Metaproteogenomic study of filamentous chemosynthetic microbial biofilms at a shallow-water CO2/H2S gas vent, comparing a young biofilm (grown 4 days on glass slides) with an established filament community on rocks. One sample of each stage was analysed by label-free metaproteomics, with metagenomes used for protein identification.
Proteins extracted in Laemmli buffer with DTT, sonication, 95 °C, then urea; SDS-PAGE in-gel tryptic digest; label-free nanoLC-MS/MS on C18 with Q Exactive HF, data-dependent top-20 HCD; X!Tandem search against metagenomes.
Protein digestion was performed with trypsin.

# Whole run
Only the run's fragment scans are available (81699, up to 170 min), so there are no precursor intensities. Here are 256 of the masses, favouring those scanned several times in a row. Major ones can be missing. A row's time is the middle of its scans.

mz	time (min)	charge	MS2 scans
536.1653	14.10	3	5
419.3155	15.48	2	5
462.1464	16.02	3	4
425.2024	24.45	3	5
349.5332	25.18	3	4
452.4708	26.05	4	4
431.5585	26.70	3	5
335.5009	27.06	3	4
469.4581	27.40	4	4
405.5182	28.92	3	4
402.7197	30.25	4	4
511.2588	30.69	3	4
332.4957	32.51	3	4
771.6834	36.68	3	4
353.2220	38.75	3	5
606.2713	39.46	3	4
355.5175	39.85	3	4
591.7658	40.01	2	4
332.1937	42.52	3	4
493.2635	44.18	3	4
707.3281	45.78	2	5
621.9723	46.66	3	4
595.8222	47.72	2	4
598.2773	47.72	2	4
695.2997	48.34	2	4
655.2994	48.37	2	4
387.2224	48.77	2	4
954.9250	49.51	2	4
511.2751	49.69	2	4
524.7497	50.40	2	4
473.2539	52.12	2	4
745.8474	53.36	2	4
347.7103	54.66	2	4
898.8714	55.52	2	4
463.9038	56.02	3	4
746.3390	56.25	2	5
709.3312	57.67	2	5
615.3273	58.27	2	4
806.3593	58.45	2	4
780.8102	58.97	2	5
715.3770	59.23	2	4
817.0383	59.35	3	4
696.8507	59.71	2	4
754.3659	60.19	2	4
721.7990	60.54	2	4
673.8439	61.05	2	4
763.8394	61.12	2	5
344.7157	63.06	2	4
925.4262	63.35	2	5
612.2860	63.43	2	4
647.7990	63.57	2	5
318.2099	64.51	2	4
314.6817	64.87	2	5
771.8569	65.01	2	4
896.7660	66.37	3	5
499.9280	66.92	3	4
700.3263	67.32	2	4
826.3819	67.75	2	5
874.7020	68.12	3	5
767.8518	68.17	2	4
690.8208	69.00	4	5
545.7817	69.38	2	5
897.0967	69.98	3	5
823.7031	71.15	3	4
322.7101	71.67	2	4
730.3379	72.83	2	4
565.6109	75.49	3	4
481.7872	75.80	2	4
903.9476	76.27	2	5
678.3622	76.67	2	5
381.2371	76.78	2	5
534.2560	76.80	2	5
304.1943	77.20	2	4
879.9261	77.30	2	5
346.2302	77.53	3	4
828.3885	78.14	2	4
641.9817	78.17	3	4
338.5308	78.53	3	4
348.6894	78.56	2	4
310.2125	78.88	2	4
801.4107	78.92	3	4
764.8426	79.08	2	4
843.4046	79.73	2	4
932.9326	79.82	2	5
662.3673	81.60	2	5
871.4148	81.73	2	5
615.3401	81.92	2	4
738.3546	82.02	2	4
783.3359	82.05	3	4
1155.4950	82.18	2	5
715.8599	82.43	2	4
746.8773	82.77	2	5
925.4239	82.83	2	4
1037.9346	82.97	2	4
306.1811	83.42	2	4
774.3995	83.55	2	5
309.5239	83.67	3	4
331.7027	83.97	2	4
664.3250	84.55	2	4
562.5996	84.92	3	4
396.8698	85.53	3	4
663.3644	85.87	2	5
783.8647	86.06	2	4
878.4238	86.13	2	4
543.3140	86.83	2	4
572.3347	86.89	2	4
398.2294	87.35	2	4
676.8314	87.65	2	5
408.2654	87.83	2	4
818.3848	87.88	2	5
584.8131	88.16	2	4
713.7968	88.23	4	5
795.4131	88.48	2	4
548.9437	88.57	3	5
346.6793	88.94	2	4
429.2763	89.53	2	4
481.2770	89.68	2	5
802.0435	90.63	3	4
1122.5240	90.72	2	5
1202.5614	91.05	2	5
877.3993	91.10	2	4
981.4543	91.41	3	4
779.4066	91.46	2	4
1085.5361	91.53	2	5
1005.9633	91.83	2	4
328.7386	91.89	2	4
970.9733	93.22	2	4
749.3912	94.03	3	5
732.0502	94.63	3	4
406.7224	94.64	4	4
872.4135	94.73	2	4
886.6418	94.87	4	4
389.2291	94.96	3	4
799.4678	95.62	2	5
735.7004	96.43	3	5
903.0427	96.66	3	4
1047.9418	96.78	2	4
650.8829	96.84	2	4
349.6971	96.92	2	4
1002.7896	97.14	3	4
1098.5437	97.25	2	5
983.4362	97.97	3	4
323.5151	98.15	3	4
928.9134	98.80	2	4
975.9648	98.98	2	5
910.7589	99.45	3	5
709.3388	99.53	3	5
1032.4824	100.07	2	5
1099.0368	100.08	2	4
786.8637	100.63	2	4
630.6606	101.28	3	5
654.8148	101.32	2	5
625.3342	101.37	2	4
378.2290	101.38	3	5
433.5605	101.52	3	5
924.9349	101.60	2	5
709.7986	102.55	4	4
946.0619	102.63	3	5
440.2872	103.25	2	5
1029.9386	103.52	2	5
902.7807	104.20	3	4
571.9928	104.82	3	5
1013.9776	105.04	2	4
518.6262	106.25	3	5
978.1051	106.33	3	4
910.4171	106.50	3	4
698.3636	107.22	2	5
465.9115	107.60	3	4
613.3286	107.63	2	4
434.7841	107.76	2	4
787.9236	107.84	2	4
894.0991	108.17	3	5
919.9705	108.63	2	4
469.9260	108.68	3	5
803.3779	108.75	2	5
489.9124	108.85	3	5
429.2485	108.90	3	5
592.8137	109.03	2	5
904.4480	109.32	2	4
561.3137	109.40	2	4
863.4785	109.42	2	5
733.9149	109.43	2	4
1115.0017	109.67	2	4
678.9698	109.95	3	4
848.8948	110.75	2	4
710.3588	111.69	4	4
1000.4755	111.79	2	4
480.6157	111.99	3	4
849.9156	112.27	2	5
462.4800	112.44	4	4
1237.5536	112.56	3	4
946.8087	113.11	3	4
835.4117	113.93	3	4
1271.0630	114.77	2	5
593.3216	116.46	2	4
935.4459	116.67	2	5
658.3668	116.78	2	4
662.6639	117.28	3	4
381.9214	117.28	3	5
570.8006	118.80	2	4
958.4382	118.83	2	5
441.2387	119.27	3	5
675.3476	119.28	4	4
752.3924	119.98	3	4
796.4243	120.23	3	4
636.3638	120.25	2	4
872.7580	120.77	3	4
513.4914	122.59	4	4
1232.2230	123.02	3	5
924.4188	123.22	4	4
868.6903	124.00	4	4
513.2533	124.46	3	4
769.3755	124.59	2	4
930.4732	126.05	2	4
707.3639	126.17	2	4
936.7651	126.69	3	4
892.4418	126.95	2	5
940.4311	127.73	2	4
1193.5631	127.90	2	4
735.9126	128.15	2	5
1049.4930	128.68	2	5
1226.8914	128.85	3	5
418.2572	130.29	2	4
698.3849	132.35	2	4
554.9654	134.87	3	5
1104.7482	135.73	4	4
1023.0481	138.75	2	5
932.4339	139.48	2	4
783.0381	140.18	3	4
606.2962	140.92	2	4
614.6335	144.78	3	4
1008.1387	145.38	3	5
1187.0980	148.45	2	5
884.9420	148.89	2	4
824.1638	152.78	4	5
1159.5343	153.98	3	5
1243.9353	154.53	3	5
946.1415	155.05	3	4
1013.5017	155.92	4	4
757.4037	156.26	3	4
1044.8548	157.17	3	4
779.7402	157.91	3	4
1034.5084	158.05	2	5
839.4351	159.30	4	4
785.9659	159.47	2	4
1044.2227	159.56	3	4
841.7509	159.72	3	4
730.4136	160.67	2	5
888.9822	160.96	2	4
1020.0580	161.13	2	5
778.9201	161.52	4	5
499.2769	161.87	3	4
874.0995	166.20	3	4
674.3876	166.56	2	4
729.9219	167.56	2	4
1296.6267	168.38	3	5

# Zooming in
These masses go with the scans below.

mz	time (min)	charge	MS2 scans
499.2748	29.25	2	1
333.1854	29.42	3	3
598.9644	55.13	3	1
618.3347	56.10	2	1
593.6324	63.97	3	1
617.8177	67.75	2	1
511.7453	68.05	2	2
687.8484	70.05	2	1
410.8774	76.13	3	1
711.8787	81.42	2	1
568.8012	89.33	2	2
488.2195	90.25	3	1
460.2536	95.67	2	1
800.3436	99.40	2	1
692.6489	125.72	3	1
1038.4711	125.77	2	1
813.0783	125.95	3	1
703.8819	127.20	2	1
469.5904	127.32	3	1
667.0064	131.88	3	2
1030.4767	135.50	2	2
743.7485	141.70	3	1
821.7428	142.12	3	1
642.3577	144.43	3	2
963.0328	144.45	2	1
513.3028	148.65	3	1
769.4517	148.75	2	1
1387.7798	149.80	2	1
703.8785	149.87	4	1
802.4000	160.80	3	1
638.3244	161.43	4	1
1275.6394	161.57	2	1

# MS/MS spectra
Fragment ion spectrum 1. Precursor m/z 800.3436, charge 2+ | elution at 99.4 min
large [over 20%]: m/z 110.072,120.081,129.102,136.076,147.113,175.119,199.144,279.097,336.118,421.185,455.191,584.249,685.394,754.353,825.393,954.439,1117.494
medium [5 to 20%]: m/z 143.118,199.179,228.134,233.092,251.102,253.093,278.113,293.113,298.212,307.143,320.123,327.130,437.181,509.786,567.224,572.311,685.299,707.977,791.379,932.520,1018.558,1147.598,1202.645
Candidate: YDGFYEAGIYNC[Carbamidomethyl]K (0.99)
Peak annotations: 120.081: imm(F); 129.102: y_1-H2O; 136.076: imm(Y); 147.113: y_1; 251.102: a_2; 278.113: int. YN; 279.097: b_2; 293.113: int. YE; 307.143: y_2; 320.123: int. DGF; 336.118: b_3; 421.185: y_3; 567.224: y_4-NH3; 584.249: y_4; 754.353: y_6; 825.393: y_7; 954.439: y_8; 1117.494: y_9

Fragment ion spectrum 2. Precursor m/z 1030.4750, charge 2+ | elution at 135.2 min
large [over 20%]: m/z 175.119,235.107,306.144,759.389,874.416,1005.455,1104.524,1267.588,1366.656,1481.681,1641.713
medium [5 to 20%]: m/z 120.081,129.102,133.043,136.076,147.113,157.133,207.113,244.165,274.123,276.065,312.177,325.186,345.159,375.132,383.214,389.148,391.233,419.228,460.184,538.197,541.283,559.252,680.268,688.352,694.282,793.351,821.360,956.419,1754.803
Candidate: YAALC[Carbamidomethyl]DVYVMDAFGTAHR (0.99)
Peak annotations: 120.081: imm(F); 133.043: imm(C(cam)); 136.076: imm(Y); 175.119: y_1; 207.113: a_2; 235.107: b_2; 274.123: int. LC[Carbamidomethyl]; 276.065: int. C[Carbamidomethyl]D; 306.144: b_3; 312.177: y_2; 345.159: int. ALC[Carbamidomethyl]; 375.132: int. C[Carbamidomethyl]DV; 383.214: y_3; 389.148: int. LC[Carbamidomethyl]D; 391.233: a_4; 419.228: b_4; 460.184: int. ALC[Carbamidomethyl]D; 538.197: int. C[Carbamidomethyl]DVY; 541.283: y_5; 688.352: y_6; 694.282: b_6; 759.389: y_7; 793.351: b_7; 821.360: y_14(2+); 874.416: y_8; 956.419: b_8; 1005.455: y_9; 1104.524: y_10; 1267.588: y_11; 1366.656: y_12; 1481.681: y_13; 1641.713: y_14; 1754.803: y_15

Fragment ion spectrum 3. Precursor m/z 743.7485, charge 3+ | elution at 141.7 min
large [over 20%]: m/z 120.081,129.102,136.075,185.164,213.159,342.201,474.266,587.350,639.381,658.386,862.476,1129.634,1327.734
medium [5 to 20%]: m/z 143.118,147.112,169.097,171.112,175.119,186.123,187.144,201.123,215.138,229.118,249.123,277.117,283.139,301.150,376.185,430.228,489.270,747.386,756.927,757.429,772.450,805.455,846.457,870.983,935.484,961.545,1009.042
Candidate: LVEFLDGKPTPAVGFALGIER (0.80); else LVEFLDGKPTPAVGFAIGIER (0.20)
Peak annotations (first sequence): 120.081: imm(F); 143.118: int. AV-CO; 169.097: int. PA; 171.112: int. AV; 175.119: y_1; 185.164: a_2; 186.123: int. GK; 201.123: int. VE-CO; 213.159: b_2; 229.118: int. VE; 249.123: int. EF-CO; 277.117: int. EF; 301.150: int. DGK; 342.201: b_3; 376.185: int. VEF; 474.266: y_4; 489.270: b_4; 587.350: y_5; 658.386: y_6; 756.927: y_15(2+); 757.429: y_15(2+) isotope; 805.455: y_7; 862.476: y_8; 870.983: y_17(2+); 961.545: y_9; 1009.042: y_19(2+); 1129.634: y_11; 1327.734: y_13

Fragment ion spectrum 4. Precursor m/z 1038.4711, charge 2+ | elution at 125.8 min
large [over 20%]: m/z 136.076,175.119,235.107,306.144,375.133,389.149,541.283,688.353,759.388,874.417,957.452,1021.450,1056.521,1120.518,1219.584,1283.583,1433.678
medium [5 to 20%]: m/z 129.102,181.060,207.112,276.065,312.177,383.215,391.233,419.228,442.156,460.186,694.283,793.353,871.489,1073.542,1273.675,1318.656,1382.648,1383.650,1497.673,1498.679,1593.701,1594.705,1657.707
Relative to scan 2, the neutral mass is about 15.99 Da heavier. The peaks in common include that scan's b_7, y_1, y_2, y_3, y_5, y_6, y_7 and y_8. Moved by the same mass: scan 2's y_9 to 1021.450, y_10 to 1120.518, y_11 to 1283.583, y_12 to 1382.648, y_13 to 1497.673.
Candidate: YAALC[Carbamidomethyl]DVYVM[Oxidation]DAFGTAHR (0.99)
Peak annotations: 136.076: imm(Y); 175.119: y_1; 207.112: a_2; 235.107: b_2; 276.065: int. C[Carbamidomethyl]D; 306.144: b_3; 312.177: y_2; 375.133: int. C[Carbamidomethyl]DV; 383.215: y_3; 389.149: int. LC[Carbamidomethyl]D; 391.233: a_4; 419.228: b_4; 460.186: int. ALC[Carbamidomethyl]D; 541.283: y_5; 688.353: y_6; 694.283: b_6; 759.388: y_7; 793.353: b_7; 874.417: y_8; 957.452: y_9-CH4SO; 1021.450: y_9; 1056.521: y_10-CH4SO; 1120.518: y_10; 1219.584: y_11-CH4SO; 1283.583: y_11; 1318.656: y_12-CH4SO; 1382.648: y_12; 1383.650: y_12 isotope; 1433.678: y_13-CH4SO; 1497.673: y_13; 1498.679: y_13 isotope; 1593.701: y_14-CH4SO; 1594.705: y_14-CH4SO isotope; 1657.707: y_14

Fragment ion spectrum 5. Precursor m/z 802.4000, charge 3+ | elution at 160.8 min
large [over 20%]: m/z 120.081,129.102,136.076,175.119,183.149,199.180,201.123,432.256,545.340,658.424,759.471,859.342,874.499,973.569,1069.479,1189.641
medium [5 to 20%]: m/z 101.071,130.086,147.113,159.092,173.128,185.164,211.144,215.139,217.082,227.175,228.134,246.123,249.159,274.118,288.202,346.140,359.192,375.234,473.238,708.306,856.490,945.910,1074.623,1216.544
Candidate: DNQEDKEPLFDTVDTLLGSLR (0.99)
Peak annotations: 101.071: imm(Q); 120.081: imm(F); 173.128: int. TV-CO; 175.119: y_1; 183.149: int. PL-CO; 199.180: int. LL-CO; 201.123: int. TV; 211.144: int. PL; 215.139: int. TL; 217.082: int. DT; 227.175: int. LL; 288.202: y_2; 375.234: y_3; 432.256: y_4; 473.238: int. PLFD; 545.340: y_5; 658.424: y_6; 708.306: b_12-NH3(2+); 759.471: y_7; 856.490: y_8-H2O; 859.342: b_7; 874.499: y_8; 973.569: y_9; 1069.479: b_9; 1074.623: y_10; 1189.641: y_11; 1216.544: b_10

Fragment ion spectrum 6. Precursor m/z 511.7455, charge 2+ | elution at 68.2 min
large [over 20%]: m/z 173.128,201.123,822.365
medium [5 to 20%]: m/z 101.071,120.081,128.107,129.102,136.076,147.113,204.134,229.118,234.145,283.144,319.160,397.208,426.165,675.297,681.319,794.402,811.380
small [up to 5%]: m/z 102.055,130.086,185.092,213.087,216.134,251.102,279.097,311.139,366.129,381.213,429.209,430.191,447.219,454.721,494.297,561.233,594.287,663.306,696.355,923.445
Candidate: TVFYDYSK (0.99)
Peak annotations: 120.081: imm(F); 129.102: y_1-H2O; 130.086: y_1-NH3; 136.076: imm(Y); 147.113: y_1; 173.128: a_2; 201.123: b_2; 216.134: y_2-H2O; 234.145: y_2; 251.102: int. YS; 279.097: int. YD; 283.144: int. FY-CO; 311.139: int. FY; 366.129: int. DYS; 397.208: y_3; 426.165: int. FYD; 675.297: y_5; 822.365: y_6

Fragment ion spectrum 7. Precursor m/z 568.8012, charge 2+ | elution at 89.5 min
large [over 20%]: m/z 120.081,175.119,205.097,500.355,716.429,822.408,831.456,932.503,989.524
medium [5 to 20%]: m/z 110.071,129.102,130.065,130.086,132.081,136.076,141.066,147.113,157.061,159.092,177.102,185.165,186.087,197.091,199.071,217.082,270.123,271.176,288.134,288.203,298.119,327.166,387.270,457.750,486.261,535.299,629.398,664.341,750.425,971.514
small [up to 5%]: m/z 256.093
Candidate: unknown

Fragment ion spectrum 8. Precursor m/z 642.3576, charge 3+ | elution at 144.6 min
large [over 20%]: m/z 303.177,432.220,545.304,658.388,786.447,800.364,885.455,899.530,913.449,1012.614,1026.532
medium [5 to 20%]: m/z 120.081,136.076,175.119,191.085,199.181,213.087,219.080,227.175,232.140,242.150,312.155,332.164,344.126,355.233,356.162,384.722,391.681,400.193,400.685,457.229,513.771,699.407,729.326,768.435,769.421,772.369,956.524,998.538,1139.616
Candidate: RQDGNTGAILIQLLEQR (0.99)
Peak annotations: 175.119: y_1; 199.181: int. IL-CO; 227.175: int. IL; 242.150: int. IQ; 303.177: y_2; 355.233: int. LIQ; 356.162: b_7-H2O(2+); 384.722: y_6-H2O(2+); 391.681: b_8-H2O(2+); 400.193: b_3; 400.685: b_8(2+); 432.220: y_3; 457.229: b_9(2+); 513.771: b_10(2+); 545.304: y_4; 658.388: y_5; 729.326: b_7; 768.435: y_6-H2O; 769.421: y_6-NH3; 772.369: a_8; 786.447: y_6; 800.364: b_8; 885.455: a_9; 899.530: y_7; 913.449: b_9; 998.538: a_10; 1012.614: y_8; 1026.532: b_10; 1139.616: b_11

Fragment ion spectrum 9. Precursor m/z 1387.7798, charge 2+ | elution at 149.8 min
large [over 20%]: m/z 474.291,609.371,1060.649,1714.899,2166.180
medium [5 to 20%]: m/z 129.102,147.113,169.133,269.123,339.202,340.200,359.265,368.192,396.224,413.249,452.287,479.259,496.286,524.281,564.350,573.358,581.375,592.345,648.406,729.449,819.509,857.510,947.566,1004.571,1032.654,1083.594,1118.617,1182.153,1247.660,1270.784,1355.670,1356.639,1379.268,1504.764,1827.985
Candidate: LKGNPVPIQLPIGAEENFQGVVDLVK (0.99)
Peak annotations: 129.102: y_1-H2O; 147.113: y_1; 269.123: int. GNP; 339.202: int. PIQ; 359.265: y_3; 368.192: int. GNPV; 396.224: b_4-NH3; 413.249: b_4; 452.287: int. PIQL; 474.291: y_4; 573.358: y_5; 581.375: a_6; 592.345: b_6-NH3; 609.371: b_6; 648.406: int. PVPIQL; 729.449: y_7; 819.509: b_8; 857.510: y_8; 947.566: b_9; 1004.571: y_9; 1032.654: a_10; 1060.649: b_10; 1083.594: y_20(2+); 1118.617: y_10; 1247.660: y_11; 1270.784: b_12; 1379.268: p-NH3(2+); 1504.764: y_14; 1714.899: y_16; 1827.985: y_17; 2166.180: y_20

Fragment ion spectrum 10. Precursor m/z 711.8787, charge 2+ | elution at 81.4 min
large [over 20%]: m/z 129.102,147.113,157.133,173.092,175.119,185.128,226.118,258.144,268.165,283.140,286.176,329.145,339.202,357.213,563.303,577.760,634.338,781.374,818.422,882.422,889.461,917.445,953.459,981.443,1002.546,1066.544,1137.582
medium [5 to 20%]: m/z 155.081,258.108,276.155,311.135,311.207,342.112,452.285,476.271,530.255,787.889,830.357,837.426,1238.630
Candidate: LATALATM[Oxidation]ASSIEK (0.99)
Peak annotations: 129.102: y_1-H2O; 147.113: y_1; 155.081: int. AT-H2O; 157.133: a_2; 173.092: int. AT; 185.128: b_2; 258.144: y_2-H2O; 268.165: b_3-H2O; 276.155: y_2; 286.176: b_3; 339.202: b_4-H2O; 357.213: b_4; 452.285: b_5-H2O; 476.271: y_4; 563.303: y_5; 634.338: y_6; 781.374: y_7; 818.422: y_8-CH4SO; 882.422: y_8; 889.461: y_9-CH4SO; 953.459: y_9; 1002.546: y_10-CH4SO; 1066.544: y_10; 1137.582: y_11; 1238.630: y_12

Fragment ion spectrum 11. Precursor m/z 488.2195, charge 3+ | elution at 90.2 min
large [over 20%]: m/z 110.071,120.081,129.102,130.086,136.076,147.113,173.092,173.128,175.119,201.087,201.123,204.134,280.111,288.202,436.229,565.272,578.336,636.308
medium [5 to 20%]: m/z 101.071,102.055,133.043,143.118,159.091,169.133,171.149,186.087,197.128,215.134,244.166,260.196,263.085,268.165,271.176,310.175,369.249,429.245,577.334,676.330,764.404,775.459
Candidate: C[Carbamidomethyl]FEDFKAEGFGR (0.90)
Peak annotations: 102.055: imm(E); 120.081: imm(F); 133.043: a_1; 175.119: y_1; 280.111: a_2; 436.229: y_4; 565.272: y_5; 636.308: y_6; 764.404: y_7

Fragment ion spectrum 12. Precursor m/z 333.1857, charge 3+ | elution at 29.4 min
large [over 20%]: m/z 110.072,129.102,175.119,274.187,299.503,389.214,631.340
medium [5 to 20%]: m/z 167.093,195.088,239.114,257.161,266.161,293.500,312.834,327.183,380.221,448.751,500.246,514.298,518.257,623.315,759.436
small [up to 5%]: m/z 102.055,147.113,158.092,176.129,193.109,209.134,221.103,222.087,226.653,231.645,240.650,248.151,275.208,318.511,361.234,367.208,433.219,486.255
Candidate: THKLEDVR (0.99)
Peak annotations: 102.055: imm(E); 110.072: imm(H); 158.092: y_1-NH3; 175.119: y_1; 221.103: b_2-H2O; 231.645: b_4-H2O(2+); 239.114: b_2; 240.650: b_4(2+); 257.161: y_2-NH3; 266.161: int. HK; 274.187: y_2; 299.503: y_7(3+); 327.183: p-H2O(3+); 367.208: b_3; 380.221: y_6(2+); 389.214: y_3; 448.751: y_7(2+); 486.255: int. KLED; 500.246: y_4-H2O; 518.257: y_4; 631.340: y_5; 759.436: y_6

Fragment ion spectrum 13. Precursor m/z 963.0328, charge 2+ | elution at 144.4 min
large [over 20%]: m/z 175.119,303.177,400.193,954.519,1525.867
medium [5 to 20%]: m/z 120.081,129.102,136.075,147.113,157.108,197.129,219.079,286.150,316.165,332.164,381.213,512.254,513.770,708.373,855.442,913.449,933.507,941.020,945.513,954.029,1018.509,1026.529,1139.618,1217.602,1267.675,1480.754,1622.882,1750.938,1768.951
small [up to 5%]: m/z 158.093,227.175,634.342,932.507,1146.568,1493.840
The same neutral mass as scan 8, in a different charge state and at about the same time. The peaks in common include scan 8's b_3, b_9, b_10, b_10(2+), b_11, y_1 and y_2.
Candidate: RQDGNTGAILIQLLEQR (0.99)
Peak annotations: 157.108: y_1-H2O; 158.093: y_1-NH3; 175.119: y_1; 227.175: int. IL; 286.150: y_2-NH3; 303.177: y_2; 400.193: b_3; 513.770: b_10(2+); 634.342: b_12(2+); 913.449: b_9; 954.029: p-H2O(2+); 954.519: p-NH3(2+); 1026.529: b_10; 1139.618: b_11; 1267.675: b_12; 1493.840: b_14; 1525.867: y_14; 1622.882: b_15; 1750.938: b_16; 1768.951: y_16

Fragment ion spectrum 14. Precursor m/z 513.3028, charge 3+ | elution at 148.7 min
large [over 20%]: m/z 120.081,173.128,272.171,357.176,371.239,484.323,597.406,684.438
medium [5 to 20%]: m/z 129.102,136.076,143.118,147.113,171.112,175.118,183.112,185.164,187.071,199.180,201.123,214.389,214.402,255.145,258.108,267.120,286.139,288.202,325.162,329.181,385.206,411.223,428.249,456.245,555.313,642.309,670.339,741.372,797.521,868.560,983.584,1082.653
Candidate: VAGEVVDALSIIVPR (0.99)
Peak annotations: 143.118: a_2; 171.112: b_2; 173.128: int. LS-CO; 175.118: y_1; 183.112: int. LS-H2O; 187.071: int. GE; 201.123: int. LS; 255.145: y_2-NH3; 258.108: int. AGE; 272.171: y_2; 286.139: int. GEV; 329.181: a_4; 357.176: b_4; 371.239: y_3; 385.206: int. GEVV; 428.249: a_5; 456.245: b_5; 484.323: y_4; 555.313: b_6; 597.406: y_5; 670.339: b_7; 684.438: y_6; 741.372: b_8; 797.521: y_7; 868.560: y_8; 983.584: y_9; 1082.653: y_10

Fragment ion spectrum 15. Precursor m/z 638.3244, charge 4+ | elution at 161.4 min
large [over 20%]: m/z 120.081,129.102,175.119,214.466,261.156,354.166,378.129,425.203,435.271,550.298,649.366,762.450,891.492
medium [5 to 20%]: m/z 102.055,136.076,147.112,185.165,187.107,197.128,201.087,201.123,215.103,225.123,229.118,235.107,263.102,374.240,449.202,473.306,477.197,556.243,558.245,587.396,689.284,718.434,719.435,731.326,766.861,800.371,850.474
Candidate: FDDVQGVQEAKDEVVEIVDFLR (0.90)
Peak annotations: 102.055: imm(E); 120.081: imm(F); 175.119: y_1; 187.107: int. DV-CO; 201.087: int. EA; 201.123: int. EV-CO; 215.103: int. DV; 229.118: int. EV; 235.107: a_2; 263.102: b_2; 378.129: b_3; 435.271: y_3; 449.202: a_4; 477.197: b_4; 550.298: y_4; 649.366: y_5; 731.326: b_13(2+); 762.450: y_6; 891.492: y_7

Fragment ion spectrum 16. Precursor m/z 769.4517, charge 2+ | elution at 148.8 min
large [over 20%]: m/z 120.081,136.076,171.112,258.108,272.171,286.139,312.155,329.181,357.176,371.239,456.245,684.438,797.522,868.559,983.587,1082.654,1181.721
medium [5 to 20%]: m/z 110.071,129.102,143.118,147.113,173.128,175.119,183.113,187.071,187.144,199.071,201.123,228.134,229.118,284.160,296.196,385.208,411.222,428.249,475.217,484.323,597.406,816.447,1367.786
The same neutral mass as scan 14, in a different charge state and at about the same time. The peaks in common include that scan's y_3, y_4, y_5, y_6, y_7, y_8, y_9 and y_10.
Candidate: VAGEVVDALSIIVPR (0.99)
Peak annotations: 143.118: a_2; 171.112: b_2; 173.128: int. LS-CO; 175.119: y_1; 183.113: int. LS-H2O; 187.071: int. GE; 201.123: int. LS; 228.134: b_3; 229.118: int. EV; 258.108: int. AGE; 272.171: y_2; 286.139: int. GEV; 329.181: a_4; 357.176: b_4; 371.239: y_3; 385.208: int. GEVV; 428.249: a_5; 456.245: b_5; 484.323: y_4; 597.406: y_5; 684.438: y_6; 797.522: y_7; 868.559: y_8; 983.587: y_9; 1082.654: y_10; 1181.721: y_11; 1367.786: y_13

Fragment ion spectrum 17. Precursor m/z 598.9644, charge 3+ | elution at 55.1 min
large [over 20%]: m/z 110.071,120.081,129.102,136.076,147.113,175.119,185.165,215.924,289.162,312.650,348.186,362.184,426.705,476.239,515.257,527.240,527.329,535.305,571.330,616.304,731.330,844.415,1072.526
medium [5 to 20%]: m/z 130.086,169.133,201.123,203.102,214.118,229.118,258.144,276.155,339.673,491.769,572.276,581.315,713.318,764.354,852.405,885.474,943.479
Candidate: KM[Oxidation]HNPVEVIDTPENR (0.99)
Peak annotations: 110.071: imm(H); 175.119: y_1; 201.123: int. VE-CO; 229.118: int. VE; 289.162: y_2; 312.650: b_5(2+); 362.184: b_6(2+); 426.705: b_7(2+); 476.239: b_8(2+); 515.257: y_4; 527.240: b_4; 616.304: y_5; 713.318: y_6-H2O; 731.330: y_6; 844.415: y_7; 852.405: b_7; 943.479: y_8; 1072.526: y_9

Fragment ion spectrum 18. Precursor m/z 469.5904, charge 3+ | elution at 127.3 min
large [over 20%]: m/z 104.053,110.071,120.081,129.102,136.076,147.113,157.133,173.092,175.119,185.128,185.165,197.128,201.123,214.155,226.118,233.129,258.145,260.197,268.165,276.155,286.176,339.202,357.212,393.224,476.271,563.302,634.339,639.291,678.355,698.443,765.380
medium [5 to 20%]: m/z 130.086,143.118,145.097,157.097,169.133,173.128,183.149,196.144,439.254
Compared with scan 10, this peptide measures about 15.99 Da lighter. Shared peaks include scan 10's b_2, b_3, b_4, y_1, y_2, y_4, y_5 and y_6. Shifted by that mass: scan 10's y_7 to 765.380.
Candidate: LATALATMASSIEK (0.99)
Peak annotations: 104.053: imm(M); 129.102: y_1-H2O; 130.086: y_1-NH3; 145.097: int. AT-CO; 147.113: y_1; 157.133: a_2; 173.092: int. AT; 173.128: int. SI-CO; 185.128: b_2; 201.123: int. SI; 258.145: y_2-H2O; 268.165: b_3-H2O; 276.155: y_2; 286.176: b_3; 339.202: b_4-H2O; 357.212: b_4; 476.271: y_4; 563.302: y_5; 634.339: y_6; 765.380: y_7

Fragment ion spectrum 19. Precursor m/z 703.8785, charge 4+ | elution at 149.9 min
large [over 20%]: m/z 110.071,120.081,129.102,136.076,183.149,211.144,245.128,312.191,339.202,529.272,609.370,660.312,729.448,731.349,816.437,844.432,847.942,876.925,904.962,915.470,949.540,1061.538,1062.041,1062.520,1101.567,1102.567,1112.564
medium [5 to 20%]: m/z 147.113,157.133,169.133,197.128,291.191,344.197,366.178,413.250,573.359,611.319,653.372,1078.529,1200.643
Candidate: LKGNPVPIQLPIGAEENFQGVVDLVK + a calcium ion in place of two protons (+37.947 Da) (site open) (0.40)
Peak annotations: 120.081: imm(F); 129.102: y_1-H2O; 147.113: y_1; 339.202: int. PIQ; 413.250: b_4; 573.359: y_5; 609.370: b_6; 729.448: y_7; 847.942: b_16(2+); 876.925: y_16(2+); 904.962: b_17(2+); 1062.041: b_20-H2O(2+); 1062.520: b_20-NH3(2+); 1102.567: y_20(2+)

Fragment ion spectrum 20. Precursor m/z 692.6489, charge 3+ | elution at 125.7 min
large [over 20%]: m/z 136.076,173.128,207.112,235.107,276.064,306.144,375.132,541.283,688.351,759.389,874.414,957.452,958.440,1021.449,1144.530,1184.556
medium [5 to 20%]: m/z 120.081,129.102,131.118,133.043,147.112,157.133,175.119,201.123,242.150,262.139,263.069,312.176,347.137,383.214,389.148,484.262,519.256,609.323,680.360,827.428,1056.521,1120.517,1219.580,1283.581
The same neutral mass as scan 4, at another charge and at about the same time. Shared peaks include that scan's y_3, y_5, y_6, y_7, y_8, y_9, y_10 and y_11.
Candidate: YAALC[Carbamidomethyl]DVYVM[Oxidation]DAFGTAHR (0.99)
Peak annotations: 120.081: imm(F); 133.043: imm(C(cam)); 136.076: imm(Y); 175.119: y_1; 207.112: a_2; 235.107: b_2; 262.139: y_5-H2O(2+); 263.069: int. M[Oxidation]D; 276.064: int. C[Carbamidomethyl]D; 306.144: b_3; 312.176: y_2; 375.132: int. C[Carbamidomethyl]DV; 383.214: y_3; 389.148: int. LC[Carbamidomethyl]D; 484.262: y_4; 541.283: y_5; 688.351: y_6; 759.389: y_7; 874.414: y_8; 957.452: y_9-CH4SO; 1021.449: y_9; 1056.521: y_10-CH4SO; 1120.517: y_10; 1219.580: y_11-CH4SO; 1283.581: y_11

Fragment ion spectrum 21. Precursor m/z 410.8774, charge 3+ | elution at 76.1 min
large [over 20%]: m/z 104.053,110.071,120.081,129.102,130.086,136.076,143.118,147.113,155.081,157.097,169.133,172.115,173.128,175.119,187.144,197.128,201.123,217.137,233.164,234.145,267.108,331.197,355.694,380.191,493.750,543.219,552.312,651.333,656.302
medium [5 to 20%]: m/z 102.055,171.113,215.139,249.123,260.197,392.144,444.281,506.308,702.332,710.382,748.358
Candidate: MIFEHEIPSK (0.99)
Peak annotations: 102.055: imm(E); 104.053: imm(M); 110.071: imm(H); 120.081: imm(F); 129.102: y_1-H2O; 130.086: y_1-NH3; 147.113: y_1; 157.097: y_3-H2O(2+); 217.137: a_2; 234.145: y_2; 331.197: y_3; 355.694: y_6(2+); 380.191: int. HEI; 444.281: y_4; 493.750: y_8(2+); 543.219: int. FEHE; 710.382: y_6

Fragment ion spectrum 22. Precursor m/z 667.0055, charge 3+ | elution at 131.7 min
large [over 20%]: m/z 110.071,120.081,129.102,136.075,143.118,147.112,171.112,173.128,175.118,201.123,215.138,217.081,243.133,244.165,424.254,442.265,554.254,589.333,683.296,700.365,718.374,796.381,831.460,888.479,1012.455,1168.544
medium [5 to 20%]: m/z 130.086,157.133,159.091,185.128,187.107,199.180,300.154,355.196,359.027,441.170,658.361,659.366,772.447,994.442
Candidate: YGYGLTEDIVGLAHEHKP (0.45)
Peak annotations: 110.071: imm(H); 136.075: imm(Y); 143.118: int. GL-CO; 157.133: int. LA-CO; 171.112: int. GL; 185.128: int. LA; 215.138: int. LT; 244.165: y_2; 441.170: b_4; 554.254: b_5; 700.365: y_6-H2O; 718.374: y_6; 831.460: y_7; 888.479: y_8; 994.442: b_9-H2O; 1012.455: b_9; 1168.544: b_11

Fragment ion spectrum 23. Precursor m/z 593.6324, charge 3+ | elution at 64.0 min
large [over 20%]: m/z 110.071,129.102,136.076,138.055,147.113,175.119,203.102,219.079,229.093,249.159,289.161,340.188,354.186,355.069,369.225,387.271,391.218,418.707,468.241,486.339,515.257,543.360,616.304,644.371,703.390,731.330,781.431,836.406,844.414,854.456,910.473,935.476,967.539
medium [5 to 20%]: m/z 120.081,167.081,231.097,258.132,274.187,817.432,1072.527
Relative to scan 17, the neutral mass is about 16.00 Da lighter. Recurring here: that scan's y_1, y_2, y_4, y_5, y_6, y_7 and y_9. Moved by the same mass, divided by the ion's charge: scan 17's b_6(2+) to 354.186, b_7 to 836.406, b_7(2+) to 418.707, b_8(2+) to 468.241.
Candidate: KMHNPVEVIDTPENR (0.99)
Peak annotations: 110.071: imm(H); 175.119: y_1; 258.132: y_4(2+); 289.161: y_2; 354.186: b_6(2+); 418.707: b_7(2+); 468.241: b_8(2+); 515.257: y_4; 616.304: y_5; 731.330: y_6; 836.406: b_7; 844.414: y_7; 935.476: b_8; 1072.527: y_9

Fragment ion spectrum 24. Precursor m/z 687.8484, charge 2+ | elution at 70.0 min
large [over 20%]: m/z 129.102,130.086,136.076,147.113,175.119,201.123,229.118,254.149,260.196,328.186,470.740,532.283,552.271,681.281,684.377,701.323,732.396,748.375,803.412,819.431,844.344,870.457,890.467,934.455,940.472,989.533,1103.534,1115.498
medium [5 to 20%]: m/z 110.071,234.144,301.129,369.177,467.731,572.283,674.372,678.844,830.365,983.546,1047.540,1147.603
Candidate: unknown

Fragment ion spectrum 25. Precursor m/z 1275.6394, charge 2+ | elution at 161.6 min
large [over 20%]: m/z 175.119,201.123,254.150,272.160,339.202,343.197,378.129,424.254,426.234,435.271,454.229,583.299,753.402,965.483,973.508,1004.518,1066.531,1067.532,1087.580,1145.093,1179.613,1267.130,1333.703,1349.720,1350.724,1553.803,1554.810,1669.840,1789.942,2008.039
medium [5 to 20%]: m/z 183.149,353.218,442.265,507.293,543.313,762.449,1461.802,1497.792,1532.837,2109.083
Same neutral mass as scan 15, at another charge and at about the same time. Recurring here: scan 15's b_3, y_1, y_3 and y_6.
Candidate: FDDVQGVQEAKDEVVEIVDFLR (0.90)
Peak annotations: 175.119: y_1; 378.129: b_3; 435.271: y_3; 762.449: y_6; 973.508: y_17(2+); 1267.130: p-NH3(2+); 1333.703: y_11; 1461.802: y_12; 1532.837: y_13; 1789.942: y_15

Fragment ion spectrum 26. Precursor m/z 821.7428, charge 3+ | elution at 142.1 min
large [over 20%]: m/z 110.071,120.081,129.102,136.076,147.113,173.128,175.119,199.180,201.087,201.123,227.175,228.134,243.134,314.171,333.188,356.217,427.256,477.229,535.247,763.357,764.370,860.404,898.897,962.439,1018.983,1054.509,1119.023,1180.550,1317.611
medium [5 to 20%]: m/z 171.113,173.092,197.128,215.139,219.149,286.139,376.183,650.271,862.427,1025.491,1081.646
Candidate: LLEALGFESSVHGDLMSSLTGGDK (0.90)
Peak annotations: 110.071: imm(H); 120.081: imm(F); 129.102: y_1-H2O; 147.113: y_1; 171.113: int. LG; 173.092: int. EA-CO; 173.128: int. SL-CO; 197.128: int. LT-H2O; 199.180: a_2; 201.087: int. EA; 201.123: int. SL; 215.139: int. LT; 227.175: b_2; 243.134: int. LE; 286.139: int. GDL; 314.171: int. LEA; 356.217: b_3; 376.183: y_4; 427.256: b_4; 477.229: y_5; 860.404: y_17(2+); 962.439: y_19(2+); 1018.983: y_20(2+); 1054.509: y_21(2+); 1119.023: y_22(2+); 1180.550: y_12; 1317.611: y_13

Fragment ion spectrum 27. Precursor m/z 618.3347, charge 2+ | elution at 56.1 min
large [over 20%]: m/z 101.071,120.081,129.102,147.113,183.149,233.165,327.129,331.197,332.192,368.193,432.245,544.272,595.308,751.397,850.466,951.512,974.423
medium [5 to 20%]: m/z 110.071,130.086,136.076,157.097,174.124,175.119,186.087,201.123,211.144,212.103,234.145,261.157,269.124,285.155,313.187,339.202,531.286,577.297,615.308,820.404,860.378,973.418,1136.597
Candidate: unassigned

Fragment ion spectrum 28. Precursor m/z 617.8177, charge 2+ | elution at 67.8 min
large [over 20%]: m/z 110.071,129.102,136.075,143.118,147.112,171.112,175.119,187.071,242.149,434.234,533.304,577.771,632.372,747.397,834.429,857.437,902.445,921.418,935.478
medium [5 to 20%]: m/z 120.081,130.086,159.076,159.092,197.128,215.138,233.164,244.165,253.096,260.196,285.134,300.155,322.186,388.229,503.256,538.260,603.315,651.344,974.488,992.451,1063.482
Candidate: DAITSDVVGTTR (0.99)
Peak annotations: 159.076: a_2; 175.119: y_1; 187.071: b_2; 300.155: b_3; 434.234: y_4; 533.304: y_5; 632.372: y_6; 747.397: y_7; 834.429: y_8; 935.478: y_9

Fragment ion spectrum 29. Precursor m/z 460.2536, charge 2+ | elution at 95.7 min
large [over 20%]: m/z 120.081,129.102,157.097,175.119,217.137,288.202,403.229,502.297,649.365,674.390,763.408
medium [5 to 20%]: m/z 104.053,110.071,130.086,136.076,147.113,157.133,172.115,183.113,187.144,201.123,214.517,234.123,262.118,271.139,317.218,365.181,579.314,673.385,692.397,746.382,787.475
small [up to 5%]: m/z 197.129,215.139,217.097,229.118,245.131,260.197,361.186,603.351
Candidate: GVNFVDLR (0.98)
Peak annotations: 120.081: imm(F); 129.102: a_2; 157.097: b_2; 175.119: y_1; 201.123: int. DL-CO; 229.118: int. DL; 234.123: int. NF-CO; 262.118: int. NF; 271.139: b_3; 288.202: y_2; 361.186: int. VNF; 403.229: y_3; 502.297: y_4; 649.365: y_5; 746.382: y_6-NH3; 763.408: y_6

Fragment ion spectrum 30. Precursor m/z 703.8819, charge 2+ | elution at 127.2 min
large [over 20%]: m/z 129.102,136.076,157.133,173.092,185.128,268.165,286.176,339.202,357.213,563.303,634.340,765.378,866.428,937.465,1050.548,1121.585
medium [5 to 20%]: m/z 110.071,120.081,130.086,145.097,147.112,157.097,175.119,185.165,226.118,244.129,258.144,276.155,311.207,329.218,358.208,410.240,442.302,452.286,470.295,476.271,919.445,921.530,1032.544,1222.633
The same neutral mass as scan 18, at another charge and at about the same time. Recurring here: scan 18's b_3, b_4, y_1, y_2, y_4, y_5, y_6 and y_7.
Candidate: LATALATMASSIEK (0.99)
Peak annotations: 129.102: y_1-H2O; 130.086: y_1-NH3; 145.097: int. AT-CO; 147.112: y_1; 157.133: a_2; 173.092: int. AT; 185.128: b_2; 226.118: int. ATA-H2O; 244.129: int. ATA; 258.144: y_2-H2O; 268.165: b_3-H2O; 276.155: y_2; 286.176: b_3; 329.218: a_4; 339.202: b_4-H2O; 357.213: b_4; 442.302: a_5; 452.286: b_5-H2O; 470.295: b_5; 476.271: y_4; 563.303: y_5; 634.340: y_6; 765.378: y_7; 866.428: y_8; 919.445: y_9-H2O; 937.465: y_9; 1032.544: y_10-H2O; 1050.548: y_10; 1121.585: y_11; 1222.633: y_12

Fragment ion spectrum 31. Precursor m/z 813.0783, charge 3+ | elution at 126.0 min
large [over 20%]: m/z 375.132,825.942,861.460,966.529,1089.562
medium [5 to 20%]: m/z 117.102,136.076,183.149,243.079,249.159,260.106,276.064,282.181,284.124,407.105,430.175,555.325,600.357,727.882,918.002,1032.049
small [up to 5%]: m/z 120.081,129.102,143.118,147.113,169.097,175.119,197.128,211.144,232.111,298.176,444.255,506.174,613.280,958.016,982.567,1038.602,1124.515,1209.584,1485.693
Candidate: unassigned

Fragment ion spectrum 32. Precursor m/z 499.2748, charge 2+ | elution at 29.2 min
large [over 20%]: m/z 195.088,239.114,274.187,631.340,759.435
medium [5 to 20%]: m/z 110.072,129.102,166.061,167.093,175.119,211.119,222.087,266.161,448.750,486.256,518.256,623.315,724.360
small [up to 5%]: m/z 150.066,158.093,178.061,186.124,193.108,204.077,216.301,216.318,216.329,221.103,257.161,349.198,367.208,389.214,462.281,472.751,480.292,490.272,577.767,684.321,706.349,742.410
Same neutral mass as scan 12, at another charge and at about the same time. The peaks in common include scan 12's b_3, y_1, y_2, y_3, y_4, y_5, y_6 and y_7(2+).
Candidate: THKLEDVR (0.99)
Peak annotations: 110.072: imm(H); 158.093: y_1-NH3; 175.119: y_1; 211.119: a_2; 221.103: b_2-H2O; 239.114: b_2; 257.161: y_2-NH3; 266.161: int. HK; 274.187: y_2; 349.198: b_3-H2O; 367.208: b_3; 389.214: y_3; 448.750: y_7(2+); 462.281: b_4-H2O; 480.292: b_4; 486.256: int. KLED; 490.272: p-H2O(2+); 518.256: y_4; 631.340: y_5; 706.349: b_6-H2O; 724.360: b_6; 742.410: y_6-NH3; 759.435: y_6

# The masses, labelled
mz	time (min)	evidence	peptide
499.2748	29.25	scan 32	THKLEDVR
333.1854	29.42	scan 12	THKLEDVR
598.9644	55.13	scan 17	KM[Oxidation]HNPVEVIDTPENR
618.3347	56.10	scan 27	unknown
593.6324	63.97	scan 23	KMHNPVEVIDTPENR
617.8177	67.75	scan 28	DAITSDVVGTTR
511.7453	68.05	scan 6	TVFYDYSK
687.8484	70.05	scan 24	unknown
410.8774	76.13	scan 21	MIFEHEIPSK
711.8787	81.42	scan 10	LATALATM[Oxidation]ASSIEK
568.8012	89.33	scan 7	unknown
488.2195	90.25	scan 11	C[Carbamidomethyl]FEDFKAEGFGR
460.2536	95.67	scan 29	GVNFVDLR
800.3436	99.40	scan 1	YDGFYEAGIYNC[Carbamidomethyl]K
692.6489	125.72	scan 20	YAALC[Carbamidomethyl]DVYVM[Oxidation]DAFGTAHR
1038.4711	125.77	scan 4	YAALC[Carbamidomethyl]DVYVM[Oxidation]DAFGTAHR
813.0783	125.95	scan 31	unknown
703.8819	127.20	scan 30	LATALATMASSIEK
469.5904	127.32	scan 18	LATALATMASSIEK
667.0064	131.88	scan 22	YGYGLTEDIVGLAHEHKP (only a guess)
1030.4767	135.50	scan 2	YAALC[Carbamidomethyl]DVYVMDAFGTAHR
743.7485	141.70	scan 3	LVEFLDGKPTPAVGFALGIER (I or L uncertain)
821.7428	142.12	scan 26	LLEALGFESSVHGDLMSSLTGGDK
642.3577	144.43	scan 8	RQDGNTGAILIQLLEQR
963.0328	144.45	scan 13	RQDGNTGAILIQLLEQR
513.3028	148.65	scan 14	VAGEVVDALSIIVPR
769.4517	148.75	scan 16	VAGEVVDALSIIVPR
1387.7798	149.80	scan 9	LKGNPVPIQLPIGAEENFQGVVDLVK
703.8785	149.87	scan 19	LKGNPVPIQLPIGAEENFQGVVDLVK and a calcium ion in place of two protons (+37.947 Da), position not fixed by the fragments (only a guess)
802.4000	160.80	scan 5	DNQEDKEPLFDTVDTLLGSLR
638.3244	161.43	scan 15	FDDVQGVQEAKDEVVEIVDFLR
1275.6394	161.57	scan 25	FDDVQGVQEAKDEVVEIVDFLR